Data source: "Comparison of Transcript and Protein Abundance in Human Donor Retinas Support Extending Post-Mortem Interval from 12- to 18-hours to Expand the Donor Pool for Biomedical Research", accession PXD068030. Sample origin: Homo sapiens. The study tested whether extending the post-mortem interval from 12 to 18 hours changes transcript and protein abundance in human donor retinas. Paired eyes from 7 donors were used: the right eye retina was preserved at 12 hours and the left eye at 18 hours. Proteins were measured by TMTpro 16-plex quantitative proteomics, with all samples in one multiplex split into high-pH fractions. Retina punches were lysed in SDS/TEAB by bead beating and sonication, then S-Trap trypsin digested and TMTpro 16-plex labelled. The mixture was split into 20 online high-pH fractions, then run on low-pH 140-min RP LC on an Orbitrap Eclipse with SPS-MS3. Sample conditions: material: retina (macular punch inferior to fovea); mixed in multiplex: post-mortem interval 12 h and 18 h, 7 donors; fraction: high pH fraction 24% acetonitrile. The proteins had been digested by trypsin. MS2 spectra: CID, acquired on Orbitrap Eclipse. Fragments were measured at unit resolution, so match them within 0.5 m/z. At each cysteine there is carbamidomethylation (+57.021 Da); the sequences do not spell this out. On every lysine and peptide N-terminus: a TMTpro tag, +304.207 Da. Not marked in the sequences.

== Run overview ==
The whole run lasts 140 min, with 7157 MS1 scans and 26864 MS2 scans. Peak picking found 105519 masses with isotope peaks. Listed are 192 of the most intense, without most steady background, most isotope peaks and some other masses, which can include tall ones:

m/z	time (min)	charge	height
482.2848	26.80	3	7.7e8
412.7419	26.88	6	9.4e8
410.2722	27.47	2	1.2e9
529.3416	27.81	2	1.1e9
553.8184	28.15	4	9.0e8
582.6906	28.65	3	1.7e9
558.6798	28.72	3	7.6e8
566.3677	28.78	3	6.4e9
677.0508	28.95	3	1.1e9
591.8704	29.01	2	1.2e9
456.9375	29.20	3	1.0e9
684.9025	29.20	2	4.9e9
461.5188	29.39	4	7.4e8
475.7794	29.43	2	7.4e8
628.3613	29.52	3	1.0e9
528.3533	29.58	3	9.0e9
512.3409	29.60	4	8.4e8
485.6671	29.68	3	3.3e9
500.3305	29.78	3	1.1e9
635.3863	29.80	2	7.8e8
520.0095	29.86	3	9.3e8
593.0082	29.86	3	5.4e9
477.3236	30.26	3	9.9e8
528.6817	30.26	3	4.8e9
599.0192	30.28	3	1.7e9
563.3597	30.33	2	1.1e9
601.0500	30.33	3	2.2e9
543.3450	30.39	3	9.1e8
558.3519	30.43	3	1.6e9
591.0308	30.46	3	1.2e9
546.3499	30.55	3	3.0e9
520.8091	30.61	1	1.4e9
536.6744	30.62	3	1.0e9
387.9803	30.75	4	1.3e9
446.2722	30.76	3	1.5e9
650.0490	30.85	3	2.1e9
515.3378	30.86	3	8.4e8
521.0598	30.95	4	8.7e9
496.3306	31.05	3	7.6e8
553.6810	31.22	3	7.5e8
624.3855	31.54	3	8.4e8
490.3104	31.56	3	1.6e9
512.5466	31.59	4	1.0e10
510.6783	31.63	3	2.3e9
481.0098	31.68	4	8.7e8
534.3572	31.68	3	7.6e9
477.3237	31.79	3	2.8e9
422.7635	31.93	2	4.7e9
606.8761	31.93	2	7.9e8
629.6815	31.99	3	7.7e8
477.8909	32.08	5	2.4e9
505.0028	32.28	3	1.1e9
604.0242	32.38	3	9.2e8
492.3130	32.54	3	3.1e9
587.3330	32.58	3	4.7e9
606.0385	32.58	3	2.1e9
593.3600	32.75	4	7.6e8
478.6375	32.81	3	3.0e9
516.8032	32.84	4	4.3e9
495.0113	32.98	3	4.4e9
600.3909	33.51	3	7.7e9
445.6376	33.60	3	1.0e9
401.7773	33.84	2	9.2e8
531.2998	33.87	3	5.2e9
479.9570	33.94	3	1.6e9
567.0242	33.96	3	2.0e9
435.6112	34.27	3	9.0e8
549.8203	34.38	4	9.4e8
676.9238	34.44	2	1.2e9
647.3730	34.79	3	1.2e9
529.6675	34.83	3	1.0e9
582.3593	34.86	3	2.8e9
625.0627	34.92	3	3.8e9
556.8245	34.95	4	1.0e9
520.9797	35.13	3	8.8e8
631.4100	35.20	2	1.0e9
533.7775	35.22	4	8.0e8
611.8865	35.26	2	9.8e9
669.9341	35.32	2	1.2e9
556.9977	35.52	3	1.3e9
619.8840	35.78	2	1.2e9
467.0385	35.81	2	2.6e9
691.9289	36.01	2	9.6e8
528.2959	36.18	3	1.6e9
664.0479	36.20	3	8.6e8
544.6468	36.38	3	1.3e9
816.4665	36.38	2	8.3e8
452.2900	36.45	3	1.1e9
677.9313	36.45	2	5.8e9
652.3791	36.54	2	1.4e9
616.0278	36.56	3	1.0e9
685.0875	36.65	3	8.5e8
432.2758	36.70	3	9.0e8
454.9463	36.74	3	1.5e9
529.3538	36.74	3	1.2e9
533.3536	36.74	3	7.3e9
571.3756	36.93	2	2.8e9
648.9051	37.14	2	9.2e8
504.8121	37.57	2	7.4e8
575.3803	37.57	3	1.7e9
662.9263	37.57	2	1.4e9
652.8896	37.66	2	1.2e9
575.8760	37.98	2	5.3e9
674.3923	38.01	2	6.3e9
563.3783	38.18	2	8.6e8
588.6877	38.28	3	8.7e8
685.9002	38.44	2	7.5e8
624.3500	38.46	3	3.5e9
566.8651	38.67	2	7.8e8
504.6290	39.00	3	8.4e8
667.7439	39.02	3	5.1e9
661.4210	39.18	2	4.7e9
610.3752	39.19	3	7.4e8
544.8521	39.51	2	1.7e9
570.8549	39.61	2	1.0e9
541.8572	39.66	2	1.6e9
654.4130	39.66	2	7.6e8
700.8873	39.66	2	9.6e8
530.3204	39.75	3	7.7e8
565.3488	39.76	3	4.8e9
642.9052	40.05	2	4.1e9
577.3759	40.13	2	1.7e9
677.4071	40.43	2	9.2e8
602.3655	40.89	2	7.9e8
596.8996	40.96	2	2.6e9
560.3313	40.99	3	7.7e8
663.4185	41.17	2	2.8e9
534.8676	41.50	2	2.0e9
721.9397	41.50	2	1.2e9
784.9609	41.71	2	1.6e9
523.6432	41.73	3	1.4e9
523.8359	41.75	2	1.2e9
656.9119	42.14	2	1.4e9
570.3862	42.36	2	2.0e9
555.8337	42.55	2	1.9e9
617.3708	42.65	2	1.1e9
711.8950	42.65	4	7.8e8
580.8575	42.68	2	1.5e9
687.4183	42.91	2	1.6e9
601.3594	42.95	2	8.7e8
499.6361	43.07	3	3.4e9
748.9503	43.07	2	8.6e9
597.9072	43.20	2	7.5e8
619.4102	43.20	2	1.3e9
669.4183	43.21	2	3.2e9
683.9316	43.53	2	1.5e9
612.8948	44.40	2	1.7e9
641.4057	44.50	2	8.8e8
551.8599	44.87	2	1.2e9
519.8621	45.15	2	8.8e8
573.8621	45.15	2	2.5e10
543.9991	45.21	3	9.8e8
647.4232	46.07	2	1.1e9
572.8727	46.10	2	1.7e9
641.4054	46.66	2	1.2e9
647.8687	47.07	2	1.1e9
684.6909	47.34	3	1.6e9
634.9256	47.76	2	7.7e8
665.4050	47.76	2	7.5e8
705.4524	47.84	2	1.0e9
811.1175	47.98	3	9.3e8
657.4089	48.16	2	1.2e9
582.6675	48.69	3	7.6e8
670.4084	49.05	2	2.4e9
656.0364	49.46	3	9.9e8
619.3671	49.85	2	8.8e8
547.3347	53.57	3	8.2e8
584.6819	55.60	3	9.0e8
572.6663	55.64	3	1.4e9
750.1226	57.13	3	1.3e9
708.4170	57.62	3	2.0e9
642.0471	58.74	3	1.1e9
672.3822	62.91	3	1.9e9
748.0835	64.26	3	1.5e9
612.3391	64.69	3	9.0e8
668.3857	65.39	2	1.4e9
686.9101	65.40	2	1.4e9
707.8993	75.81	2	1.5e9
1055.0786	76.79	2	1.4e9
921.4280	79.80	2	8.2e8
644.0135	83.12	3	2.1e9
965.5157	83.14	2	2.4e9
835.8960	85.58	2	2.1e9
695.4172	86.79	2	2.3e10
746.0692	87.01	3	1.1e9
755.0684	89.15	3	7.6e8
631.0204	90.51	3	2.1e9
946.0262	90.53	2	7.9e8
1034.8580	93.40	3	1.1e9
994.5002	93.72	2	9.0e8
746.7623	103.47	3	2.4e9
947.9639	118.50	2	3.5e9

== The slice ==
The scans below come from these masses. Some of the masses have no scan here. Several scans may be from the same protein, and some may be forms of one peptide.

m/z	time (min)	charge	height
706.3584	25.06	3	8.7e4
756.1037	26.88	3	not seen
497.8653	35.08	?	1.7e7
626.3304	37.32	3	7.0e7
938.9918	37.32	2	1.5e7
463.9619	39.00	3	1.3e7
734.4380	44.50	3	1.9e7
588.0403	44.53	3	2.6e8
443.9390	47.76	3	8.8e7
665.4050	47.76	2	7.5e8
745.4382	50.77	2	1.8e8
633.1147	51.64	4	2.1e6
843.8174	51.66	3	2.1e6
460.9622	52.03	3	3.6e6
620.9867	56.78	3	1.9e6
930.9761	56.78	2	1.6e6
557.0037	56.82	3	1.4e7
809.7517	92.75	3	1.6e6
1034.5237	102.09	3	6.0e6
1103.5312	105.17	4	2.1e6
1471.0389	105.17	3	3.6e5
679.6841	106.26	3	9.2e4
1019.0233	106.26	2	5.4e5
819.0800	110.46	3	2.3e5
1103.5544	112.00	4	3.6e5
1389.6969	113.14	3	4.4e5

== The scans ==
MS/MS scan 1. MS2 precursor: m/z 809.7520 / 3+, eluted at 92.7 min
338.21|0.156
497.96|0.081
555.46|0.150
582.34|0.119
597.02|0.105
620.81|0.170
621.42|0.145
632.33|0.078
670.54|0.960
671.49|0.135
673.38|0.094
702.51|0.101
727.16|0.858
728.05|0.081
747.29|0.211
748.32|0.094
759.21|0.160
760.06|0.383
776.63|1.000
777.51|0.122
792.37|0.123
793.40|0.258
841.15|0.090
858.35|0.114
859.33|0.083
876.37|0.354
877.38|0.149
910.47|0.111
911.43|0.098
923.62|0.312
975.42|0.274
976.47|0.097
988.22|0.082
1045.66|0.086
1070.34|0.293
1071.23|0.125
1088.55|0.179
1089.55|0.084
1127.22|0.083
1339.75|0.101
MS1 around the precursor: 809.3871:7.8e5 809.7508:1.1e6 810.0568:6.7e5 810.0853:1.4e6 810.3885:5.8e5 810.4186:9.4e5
First choice: IAALSAYDMVLVEDDEVNR
Assignment confidence: fairly confident, 90%
From: Guanine nucleotide-binding protein G(t) subunit alpha-1 (GNAT1, P11488)
Peak labels: 497.96 b7++, 555.46 b8++, 620.81 b9++, 632.33 y5, 670.54 b10++, 673.38 b4, 727.16 b11++, 747.29 y6, 748.32 y6 M+1, 776.63 b12++, 841.15 b13++, 858.35 y7-H2O, 876.37 y7, 877.38 y7 M+1, 975.42 y8, 976.47 y8 M+1, 1070.34 b17++, 1088.55 y9, 1089.55 y9 M+1, 1127.22 b18++, 1339.75 b10

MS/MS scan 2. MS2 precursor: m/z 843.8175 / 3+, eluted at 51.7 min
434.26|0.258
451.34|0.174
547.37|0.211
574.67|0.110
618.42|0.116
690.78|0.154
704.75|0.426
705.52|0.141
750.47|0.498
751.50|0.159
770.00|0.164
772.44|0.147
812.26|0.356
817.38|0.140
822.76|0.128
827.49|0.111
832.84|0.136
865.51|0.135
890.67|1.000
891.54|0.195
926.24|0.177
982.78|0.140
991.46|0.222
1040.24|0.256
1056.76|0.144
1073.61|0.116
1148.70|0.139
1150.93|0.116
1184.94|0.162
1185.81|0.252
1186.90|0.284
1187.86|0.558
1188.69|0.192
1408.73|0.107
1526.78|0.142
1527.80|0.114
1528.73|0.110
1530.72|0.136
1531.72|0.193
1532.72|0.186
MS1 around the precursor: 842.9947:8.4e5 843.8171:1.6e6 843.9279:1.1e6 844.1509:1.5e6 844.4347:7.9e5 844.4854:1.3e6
First choice: LGGSQEDQIKN(deam)AIDK
Assignment confidence: confident, 99%
From: Transaldolase (TALDO1, P37837)
Peak labels: 434.26 y1-NH3, 451.34 y1, 704.75 y14+++, 750.47 y4, 751.50 y4 M+1, 770.00 y8++, 827.49 y9++, 832.84 b10++, 865.51 y5, 890.67 b11++, 926.24 b12++, 982.78 b13++, 991.46 b7, 1040.24 b14++, 1056.76 y14++

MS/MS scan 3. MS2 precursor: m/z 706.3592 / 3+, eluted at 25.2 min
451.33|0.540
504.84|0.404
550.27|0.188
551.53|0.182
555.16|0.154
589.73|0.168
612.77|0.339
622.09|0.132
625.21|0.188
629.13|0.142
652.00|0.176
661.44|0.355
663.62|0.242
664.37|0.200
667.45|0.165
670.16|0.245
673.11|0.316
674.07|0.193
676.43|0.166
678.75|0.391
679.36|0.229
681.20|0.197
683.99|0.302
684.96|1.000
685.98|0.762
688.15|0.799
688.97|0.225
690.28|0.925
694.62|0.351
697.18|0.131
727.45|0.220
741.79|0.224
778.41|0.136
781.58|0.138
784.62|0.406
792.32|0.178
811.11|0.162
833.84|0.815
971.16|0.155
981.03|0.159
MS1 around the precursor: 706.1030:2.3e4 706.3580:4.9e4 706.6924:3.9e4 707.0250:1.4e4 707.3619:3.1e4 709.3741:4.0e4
First choice: SHM(ox)TCATDTQNVK
Assignment confidence: confident, 98%
From: Guanine nucleotide-binding protein G(t) subunit alpha-1 (GNAT1, P11488) (or a close relative)
Peak labels: 451.33 y1, 504.84 b6++ or y6++, 550.27 y2, 555.16 b7++ or y7++, 612.77 b8++, 663.62 b9++, 676.43 b3, 727.45 b10++, 784.62 b11++, 792.32 y4, 833.84 b12++

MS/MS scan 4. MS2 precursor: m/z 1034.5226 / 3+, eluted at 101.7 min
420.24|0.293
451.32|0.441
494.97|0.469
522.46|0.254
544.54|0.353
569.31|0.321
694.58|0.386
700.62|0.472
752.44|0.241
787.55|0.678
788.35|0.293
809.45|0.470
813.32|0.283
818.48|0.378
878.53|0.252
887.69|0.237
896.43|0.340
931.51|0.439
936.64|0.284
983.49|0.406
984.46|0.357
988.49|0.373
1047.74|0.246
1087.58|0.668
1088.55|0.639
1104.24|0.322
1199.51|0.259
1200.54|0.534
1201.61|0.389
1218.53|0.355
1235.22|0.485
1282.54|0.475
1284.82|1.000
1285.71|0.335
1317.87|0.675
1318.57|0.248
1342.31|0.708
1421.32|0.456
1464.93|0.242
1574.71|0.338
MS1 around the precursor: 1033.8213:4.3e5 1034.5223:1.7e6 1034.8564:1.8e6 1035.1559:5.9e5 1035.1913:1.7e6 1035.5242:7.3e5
First choice: DPTSLLGVLQAEADSTSEGLEDAVHSR
Assignment confidence: confident, 99%
From: Inverted formin-2 (INF2, Q27J81)
Peak labels: 420.24 b1, 569.31 y5, 694.58 y13++, 787.55 y15++, 813.32 y7, 818.48 b5, 878.53 y17-H2O++, 887.69 y17++, 931.51 b6, 983.49 y9, 988.49 b7, 1087.58 b8, 1199.51 y11, 1200.54 b21-H2O++ or b9

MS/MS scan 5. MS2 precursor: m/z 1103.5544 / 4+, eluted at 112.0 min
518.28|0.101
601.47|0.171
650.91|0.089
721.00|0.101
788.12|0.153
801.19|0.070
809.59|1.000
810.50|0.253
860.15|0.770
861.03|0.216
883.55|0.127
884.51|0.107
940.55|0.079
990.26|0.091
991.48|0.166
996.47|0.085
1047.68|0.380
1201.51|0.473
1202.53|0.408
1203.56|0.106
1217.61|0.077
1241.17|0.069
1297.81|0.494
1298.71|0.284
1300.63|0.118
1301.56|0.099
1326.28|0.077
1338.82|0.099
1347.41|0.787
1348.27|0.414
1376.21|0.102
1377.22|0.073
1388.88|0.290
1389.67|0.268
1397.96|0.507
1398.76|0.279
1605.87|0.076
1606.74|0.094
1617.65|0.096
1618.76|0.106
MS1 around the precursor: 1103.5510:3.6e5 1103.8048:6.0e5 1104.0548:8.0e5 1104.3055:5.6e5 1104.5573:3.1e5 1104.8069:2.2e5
First choice: ASEYQLNDSAGYYLSDLERLVTPGYVPTEQ(deam)DVLRSR as its M+1 isotope
Assignment confidence: tentative, 60%
From: Guanine nucleotide-binding protein G(t) subunit alpha-1 (GNAT1, P11488), if the peptide is right
Peak labels: 601.47 y10++, 650.91 y11++, 721.00 b11++, 809.59 y14++ or y21-H2O+++, 860.15 y15++, 883.55 b5, 940.55 b14++, 996.47 b6, 1201.51 y10, 1202.53 y10 M+1, 1300.63 y11, 1301.56 y11 M+1, 1617.65 y14, 1618.76 y14 M+1

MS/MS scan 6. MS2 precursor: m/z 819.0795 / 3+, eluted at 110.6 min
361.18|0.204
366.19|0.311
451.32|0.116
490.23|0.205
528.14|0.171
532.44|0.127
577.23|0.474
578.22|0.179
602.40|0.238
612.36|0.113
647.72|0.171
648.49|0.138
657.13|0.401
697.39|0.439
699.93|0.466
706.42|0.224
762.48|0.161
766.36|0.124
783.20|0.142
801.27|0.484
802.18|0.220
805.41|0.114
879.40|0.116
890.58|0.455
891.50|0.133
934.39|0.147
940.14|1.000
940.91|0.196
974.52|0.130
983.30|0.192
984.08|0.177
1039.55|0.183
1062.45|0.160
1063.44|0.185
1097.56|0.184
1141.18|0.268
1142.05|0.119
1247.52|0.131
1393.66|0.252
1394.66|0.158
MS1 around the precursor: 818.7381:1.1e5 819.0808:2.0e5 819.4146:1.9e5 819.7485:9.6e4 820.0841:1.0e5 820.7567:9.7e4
First choice: FLQQELCAVQEEVSEWR
Assignment confidence: fairly confident, 90%
From: 2-oxoglutarate and iron-dependent oxygenase JMJD4 (JMJD4, Q9H9V9)
Peak labels: 361.18 y2, 490.23 y3, 577.23 y4, 578.22 y4 M+1, 612.36 b7++, 647.72 b8++, 697.39 b9++, 805.41 y6, 890.58 b12++, 934.39 y7, 940.14 b13++, 974.52 b14-H2O++, 1062.45 y8, 1063.44 b6, 1141.18 b16++, 1393.66 b9, 1394.66 b9 M+1

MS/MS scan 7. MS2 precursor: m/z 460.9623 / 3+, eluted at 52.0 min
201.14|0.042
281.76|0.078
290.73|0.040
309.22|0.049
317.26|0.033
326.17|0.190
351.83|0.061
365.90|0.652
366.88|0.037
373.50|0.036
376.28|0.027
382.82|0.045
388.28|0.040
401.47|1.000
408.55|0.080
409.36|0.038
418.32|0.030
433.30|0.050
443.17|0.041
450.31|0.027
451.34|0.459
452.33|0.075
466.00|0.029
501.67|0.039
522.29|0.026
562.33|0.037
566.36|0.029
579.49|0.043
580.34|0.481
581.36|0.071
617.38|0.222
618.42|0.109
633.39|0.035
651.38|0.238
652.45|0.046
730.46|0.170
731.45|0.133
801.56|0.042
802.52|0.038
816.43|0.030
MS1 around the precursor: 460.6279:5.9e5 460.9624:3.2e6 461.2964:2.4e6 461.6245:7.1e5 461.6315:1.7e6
First choice: LQAIAEK
Assignment confidence: tentative, 60%
Next best: LAQLAEK (doubtful, 20%)
Peak labels (best match): 326.17 y3++, 365.90 b4++, 382.82 y4++, 401.47 b5++, 433.30 y1-H2O, 451.34 y1, 452.33 y1 M+1, 562.33 y2-H2O, 580.34 y2, 581.36 y2 M+1, 617.38 b3, 618.42 b3 M+1, 633.39 y3-H2O, 651.38 y3, 652.45 y3 M+1, 730.46 b4, 801.56 b5

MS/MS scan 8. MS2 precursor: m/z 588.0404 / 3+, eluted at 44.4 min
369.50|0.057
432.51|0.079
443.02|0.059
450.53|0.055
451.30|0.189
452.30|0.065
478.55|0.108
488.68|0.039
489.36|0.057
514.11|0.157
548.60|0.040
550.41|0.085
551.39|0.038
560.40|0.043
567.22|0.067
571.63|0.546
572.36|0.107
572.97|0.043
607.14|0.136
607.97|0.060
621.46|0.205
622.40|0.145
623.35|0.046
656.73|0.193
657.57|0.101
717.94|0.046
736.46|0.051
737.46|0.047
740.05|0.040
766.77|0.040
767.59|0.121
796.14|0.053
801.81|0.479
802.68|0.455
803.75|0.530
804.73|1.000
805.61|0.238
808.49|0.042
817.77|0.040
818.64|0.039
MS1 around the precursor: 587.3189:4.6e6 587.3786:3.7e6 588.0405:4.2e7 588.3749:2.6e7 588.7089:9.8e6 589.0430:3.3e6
First choice: KFAADAVK
Assignment confidence: confident, 99%
From: Transaldolase (TALDO1, P37837)
Peak labels: 451.30 y1, 452.30 y1 M+1, 478.55 b3++, 514.11 b4++, 550.41 y2, 551.39 y2 M+1, 571.63 b5++, 607.14 b6++, 621.46 y3, 656.73 b7++, 736.46 y4

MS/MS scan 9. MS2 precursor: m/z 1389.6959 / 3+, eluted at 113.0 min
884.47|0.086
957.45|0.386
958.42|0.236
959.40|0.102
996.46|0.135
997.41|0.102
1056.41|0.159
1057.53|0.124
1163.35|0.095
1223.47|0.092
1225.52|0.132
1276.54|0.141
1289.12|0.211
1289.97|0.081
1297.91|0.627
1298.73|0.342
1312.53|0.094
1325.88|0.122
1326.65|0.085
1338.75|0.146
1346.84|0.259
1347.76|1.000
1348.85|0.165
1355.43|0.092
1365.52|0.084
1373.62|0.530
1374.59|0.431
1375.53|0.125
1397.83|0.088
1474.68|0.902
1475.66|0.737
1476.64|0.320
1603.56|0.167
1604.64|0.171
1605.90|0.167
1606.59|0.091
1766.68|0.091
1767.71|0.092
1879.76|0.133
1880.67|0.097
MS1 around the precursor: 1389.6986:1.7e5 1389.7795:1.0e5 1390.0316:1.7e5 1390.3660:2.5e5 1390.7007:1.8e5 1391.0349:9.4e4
First choice: ASEYQLNDSAGYYLSDLER(cit)LVTPGYVPTEQDVLR
Assignment confidence: leaning, 65%
Next best: ASEYQLN(deam)DSAGYYLSDLERLVTPGYVPTEQDVLR (doubtful, 5%)
From: Guanine nucleotide-binding protein G(t) subunit alpha-1 (GNAT1, P11488), if the peptide is right
Peak labels (best match): 957.45 y8, 958.42 y8 M+1, 996.46 b6, 997.41 b6 M+1, 1056.41 y9, 1057.53 y9 M+1, 1225.52 b8, 1276.54 y11, 1289.12 b20-NH3++ or b20-H2O++, 1297.91 b20++, 1312.53 b9, 1365.52 b10-H2O, 1373.62 y12, 1374.59 y12 M+1, 1397.83 b22++, 1474.68 y13, 1475.66 y13 M+1, 1603.56 b12, 1604.64 b12 M+1, 1605.90 b26++, 1766.68 b13, 1767.71 b13 M+1, 1879.76 b14, 1880.67 b14 M+1

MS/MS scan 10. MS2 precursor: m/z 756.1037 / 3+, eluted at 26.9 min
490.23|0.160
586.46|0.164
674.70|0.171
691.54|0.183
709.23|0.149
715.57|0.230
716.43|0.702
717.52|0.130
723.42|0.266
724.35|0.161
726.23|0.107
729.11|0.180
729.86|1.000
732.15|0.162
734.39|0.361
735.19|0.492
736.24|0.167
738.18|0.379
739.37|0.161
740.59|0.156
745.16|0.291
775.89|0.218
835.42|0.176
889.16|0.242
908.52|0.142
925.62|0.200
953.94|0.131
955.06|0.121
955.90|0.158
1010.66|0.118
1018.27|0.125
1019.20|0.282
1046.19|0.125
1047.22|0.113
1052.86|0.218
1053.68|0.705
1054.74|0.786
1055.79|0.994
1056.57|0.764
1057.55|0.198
First choice: GQPEPAKDQQQK
Assignment confidence: fairly confident, 90%
From: RNA-binding protein 28 (RBM28, Q9NW13)
Peak labels: 490.23 b2, 716.43 b4 or b8++, 775.89 y8++, 835.42 y4, 889.16 y10++, 908.52 b11++

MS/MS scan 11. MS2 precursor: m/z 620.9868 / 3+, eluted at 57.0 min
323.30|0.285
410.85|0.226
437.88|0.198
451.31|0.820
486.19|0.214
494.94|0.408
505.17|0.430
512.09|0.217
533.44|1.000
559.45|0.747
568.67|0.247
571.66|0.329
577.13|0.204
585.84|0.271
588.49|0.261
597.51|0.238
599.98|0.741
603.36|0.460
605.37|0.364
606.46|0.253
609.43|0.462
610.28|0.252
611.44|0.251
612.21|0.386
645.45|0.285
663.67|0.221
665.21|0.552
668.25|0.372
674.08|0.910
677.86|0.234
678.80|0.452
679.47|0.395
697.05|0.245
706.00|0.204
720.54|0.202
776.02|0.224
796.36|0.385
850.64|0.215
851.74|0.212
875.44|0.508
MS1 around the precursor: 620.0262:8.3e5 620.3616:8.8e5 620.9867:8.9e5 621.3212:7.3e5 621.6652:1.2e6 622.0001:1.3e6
First choice: AM(ox)TTLNIQYGDSAR
Assignment confidence: fairly confident, 90%
From: Guanine nucleotide-binding protein G(t) subunit alpha-1 (GNAT1, P11488)
Peak labels: 505.17 y5, 512.09 y9++, 533.44 b7++, 568.67 y10++, 588.49 b8-H2O++, 597.51 b8++, 668.25 y6, 678.80 b9++, 796.36 y7

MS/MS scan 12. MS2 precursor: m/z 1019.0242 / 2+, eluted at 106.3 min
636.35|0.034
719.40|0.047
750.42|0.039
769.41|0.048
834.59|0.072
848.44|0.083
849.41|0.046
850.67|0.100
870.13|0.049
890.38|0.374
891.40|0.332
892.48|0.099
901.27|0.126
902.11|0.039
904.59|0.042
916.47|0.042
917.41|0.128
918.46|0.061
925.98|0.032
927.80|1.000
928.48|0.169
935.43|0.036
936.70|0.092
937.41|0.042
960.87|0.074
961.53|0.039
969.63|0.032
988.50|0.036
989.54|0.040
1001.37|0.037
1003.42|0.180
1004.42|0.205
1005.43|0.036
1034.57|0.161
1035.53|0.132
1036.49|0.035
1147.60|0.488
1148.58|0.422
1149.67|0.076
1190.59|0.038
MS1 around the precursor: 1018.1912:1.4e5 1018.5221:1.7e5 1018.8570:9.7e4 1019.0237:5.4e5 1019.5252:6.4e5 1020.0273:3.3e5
First choice: LDSVESVLPYEYTAF
Assignment confidence: fairly confident, 90%
From: Transmembrane 9 superfamily member 2 (TM9SF2, Q99805)
Peak labels: 719.40 b4, 848.44 b5, 849.41 b5 M+1, 890.38 y7, 917.41 b6-H2O, 935.43 b6, 1003.42 y8, 1034.57 b7, 1035.53 b7 M+1, 1147.60 b8, 1148.58 b8 M+1

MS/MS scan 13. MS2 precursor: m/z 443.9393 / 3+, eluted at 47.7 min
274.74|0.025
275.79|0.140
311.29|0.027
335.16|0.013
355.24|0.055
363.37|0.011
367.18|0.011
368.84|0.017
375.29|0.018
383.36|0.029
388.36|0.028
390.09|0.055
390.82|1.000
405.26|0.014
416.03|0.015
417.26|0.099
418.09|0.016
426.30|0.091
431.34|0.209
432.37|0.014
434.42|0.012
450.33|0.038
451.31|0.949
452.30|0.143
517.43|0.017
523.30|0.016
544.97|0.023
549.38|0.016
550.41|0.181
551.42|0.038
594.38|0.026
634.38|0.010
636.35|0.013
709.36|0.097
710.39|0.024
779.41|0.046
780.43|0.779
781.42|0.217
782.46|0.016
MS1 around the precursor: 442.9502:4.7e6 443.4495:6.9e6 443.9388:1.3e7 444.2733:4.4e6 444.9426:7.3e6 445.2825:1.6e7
Against scan 8, the neutral mass is about 432.30 Da lighter. Shared peaks include scan 8's y1 and y2. Moved by the same mass, divided by the ion's charge: scan 8's b5++ to 355.24 (b4++ here), b6++ to 390.82 (b5++ here).
First choice: FAADAVK
Assignment confidence: confident, 99%
From: Transaldolase (TALDO1, P37837)
Peak labels: 275.79 y2++, 311.29 y3++, 355.24 b4++, 390.82 b5++, 451.31 y1, 550.41 y2, 551.42 y2 M+1, 594.38 b3, 709.36 b4, 710.39 b4 M+1, 780.43 b5, 781.42 b5 M+1

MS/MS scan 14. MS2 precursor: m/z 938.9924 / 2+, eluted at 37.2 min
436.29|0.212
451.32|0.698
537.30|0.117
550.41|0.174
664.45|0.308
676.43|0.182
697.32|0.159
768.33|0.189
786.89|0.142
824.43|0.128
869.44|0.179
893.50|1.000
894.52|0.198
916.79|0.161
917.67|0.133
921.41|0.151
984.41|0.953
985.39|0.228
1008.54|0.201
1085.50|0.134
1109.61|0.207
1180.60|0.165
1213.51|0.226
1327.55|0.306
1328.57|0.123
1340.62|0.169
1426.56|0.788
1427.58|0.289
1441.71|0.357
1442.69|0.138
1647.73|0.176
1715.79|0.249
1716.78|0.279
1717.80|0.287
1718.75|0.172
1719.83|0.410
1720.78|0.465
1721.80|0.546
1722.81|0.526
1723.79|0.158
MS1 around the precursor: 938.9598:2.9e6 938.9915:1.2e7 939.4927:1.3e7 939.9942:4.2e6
Relative to scan 3, this peptide measures about 240.09 Da lighter. Shared peaks include scan 3's y1 and y2. Moved by the same mass: scan 3's b3 to 436.29 (b1 here).
First choice: MTCATDTQNVK
Assignment confidence: confident, 99%
From: Guanine nucleotide-binding protein G(t) subunit alpha-1 (GNAT1, P11488) (or a close relative)
Peak labels: 436.29 b1, 451.32 y1, 537.30 b2, 550.41 y2, 664.45 y3, 697.32 b3, 768.33 b4, 869.44 b5, 893.50 y5, 894.52 y5 M+1, 984.41 b6, 985.39 b6 M+1, 1008.54 y6, 1085.50 b7, 1109.61 y7, 1180.60 y8, 1213.51 b8, 1327.55 b9, 1328.57 b9 M+1, 1340.62 y9, 1426.56 b10, 1427.58 b10 M+1, 1441.71 y10, 1442.69 y10 M+1

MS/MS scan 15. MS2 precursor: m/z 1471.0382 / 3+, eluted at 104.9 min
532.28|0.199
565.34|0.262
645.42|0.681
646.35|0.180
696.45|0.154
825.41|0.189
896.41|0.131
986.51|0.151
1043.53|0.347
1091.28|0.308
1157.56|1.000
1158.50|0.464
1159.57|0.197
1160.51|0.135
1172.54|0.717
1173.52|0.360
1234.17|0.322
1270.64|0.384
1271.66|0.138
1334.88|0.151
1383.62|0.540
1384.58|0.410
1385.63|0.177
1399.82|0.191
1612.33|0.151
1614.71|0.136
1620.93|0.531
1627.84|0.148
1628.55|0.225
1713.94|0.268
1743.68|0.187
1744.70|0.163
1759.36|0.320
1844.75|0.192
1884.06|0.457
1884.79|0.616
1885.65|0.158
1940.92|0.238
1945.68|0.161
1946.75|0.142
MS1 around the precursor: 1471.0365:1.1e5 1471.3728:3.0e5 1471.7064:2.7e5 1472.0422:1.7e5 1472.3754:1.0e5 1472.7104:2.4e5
First choice: NILPDEGEPTDEETTGDISDSM(ox)DFVLLNFAEMNK
Assignment confidence: confident, 99%
From: Vacuolar protein sorting-associated protein 35 (VPS35, Q96QK1)
Peak labels: 532.28 b2, 565.34 y2, 645.42 b3, 646.35 b3 M+1, 696.45 y3, 825.41 y4, 896.41 y5, 986.51 b6, 1043.53 y6 or b7, 1091.28 y16++, 1157.56 y7, 1158.50 y7 M+1, 1172.54 b8, 1173.52 b8 M+1, 1270.64 y8, 1271.66 y8 M+1, 1334.88 y21++, 1383.62 y9, 1384.58 y9 M+1, 1614.71 b12, 1627.84 b27++, 1743.68 b13, 1744.70 b13 M+1, 1844.75 b14, 1884.06 y31++

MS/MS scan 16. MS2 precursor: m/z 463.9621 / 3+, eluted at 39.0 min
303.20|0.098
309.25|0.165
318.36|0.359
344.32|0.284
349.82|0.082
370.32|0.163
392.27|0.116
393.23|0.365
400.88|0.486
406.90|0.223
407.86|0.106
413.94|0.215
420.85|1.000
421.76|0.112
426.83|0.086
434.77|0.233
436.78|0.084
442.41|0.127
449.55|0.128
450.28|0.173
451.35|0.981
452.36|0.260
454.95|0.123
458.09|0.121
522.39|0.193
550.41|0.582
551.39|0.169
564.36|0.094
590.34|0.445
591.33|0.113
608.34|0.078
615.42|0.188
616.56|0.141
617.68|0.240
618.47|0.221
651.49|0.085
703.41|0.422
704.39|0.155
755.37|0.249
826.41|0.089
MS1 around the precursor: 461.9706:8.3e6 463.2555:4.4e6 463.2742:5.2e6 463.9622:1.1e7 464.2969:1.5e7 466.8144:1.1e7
First choice: LHAEAIK
Assignment confidence: doubtful, 30%
Next best: VGEIHVK (doubtful, 25%); IAEHIAK (doubtful, 5%)
Peak labels (best match): 318.36 y3++, 413.94 b5++, 451.35 y1, 452.36 y1 M+1, 458.09 precursor-H2O+++, 564.36 y2, 608.34 b3-H2O, 755.37 b4, 826.41 b5

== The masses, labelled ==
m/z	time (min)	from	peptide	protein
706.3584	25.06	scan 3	SHM(ox)TCATDTQNVK	GNAT1 (or a close relative)
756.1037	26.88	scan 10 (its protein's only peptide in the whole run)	GQPEPAKDQQQK	RBM28 (rests on one peptide)
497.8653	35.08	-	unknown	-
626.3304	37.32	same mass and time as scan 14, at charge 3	MTCATDTQNVK	GNAT1 (or a close relative)
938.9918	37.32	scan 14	MTCATDTQNVK	GNAT1 (or a close relative)
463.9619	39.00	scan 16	LHAEAIK (only a guess)	-
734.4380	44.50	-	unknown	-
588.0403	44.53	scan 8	KFAADAVK	TALDO1
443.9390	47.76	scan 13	FAADAVK	TALDO1
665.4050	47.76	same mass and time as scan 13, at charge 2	FAADAVK	TALDO1
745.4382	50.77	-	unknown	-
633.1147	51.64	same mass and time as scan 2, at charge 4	LGGSQEDQIKN(deam)AIDK	TALDO1
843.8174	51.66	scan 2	LGGSQEDQIKN(deam)AIDK	TALDO1
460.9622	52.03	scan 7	LQAIAEK (uncertain)	-
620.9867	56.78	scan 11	AM(ox)TTLNIQYGDSAR	GNAT1
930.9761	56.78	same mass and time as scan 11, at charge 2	AM(ox)TTLNIQYGDSAR	GNAT1
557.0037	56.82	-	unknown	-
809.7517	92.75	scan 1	IAALSAYDMVLVEDDEVNR	GNAT1
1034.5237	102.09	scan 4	DPTSLLGVLQAEADSTSEGLEDAVHSR	INF2
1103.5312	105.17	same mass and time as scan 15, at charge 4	NILPDEGEPTDEETTGDISDSM(ox)DFVLLNFAEMNK	VPS35
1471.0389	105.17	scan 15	NILPDEGEPTDEETTGDISDSM(ox)DFVLLNFAEMNK	VPS35
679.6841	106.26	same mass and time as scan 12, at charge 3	LDSVESVLPYEYTAF	TM9SF2
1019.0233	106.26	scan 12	LDSVESVLPYEYTAF	TM9SF2
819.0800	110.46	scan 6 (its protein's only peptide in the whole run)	FLQQELCAVQEEVSEWR	JMJD4 (rests on one peptide)
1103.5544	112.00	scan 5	ASEYQLNDSAGYYLSDLERLVTPGYVPTEQ(deam)DVLRSR as its M+1 isotope (uncertain)	GNAT1, if the peptide is right
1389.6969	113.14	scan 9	ASEYQLNDSAGYYLSDLER(cit)LVTPGYVPTEQDVLR (uncertain)	GNAT1, if the peptide is right

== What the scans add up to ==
- Scans 1, 3, 11 and 14: 4 peptides of Guanine nucleotide-binding protein G(t) subunit alpha-1 (GNAT1, P11488). These scans cover residues 83-96, 220-238 and 317-329 of its 350 residues. 2 of the peptides could also come from a close relative. Scans 5 and 9 may belong here too.
- Scans 2, 8 and 13: 3 peptides of Transaldolase (TALDO1, P37837). These scans cover residues 72-86 and 314-321 of its 337 residues.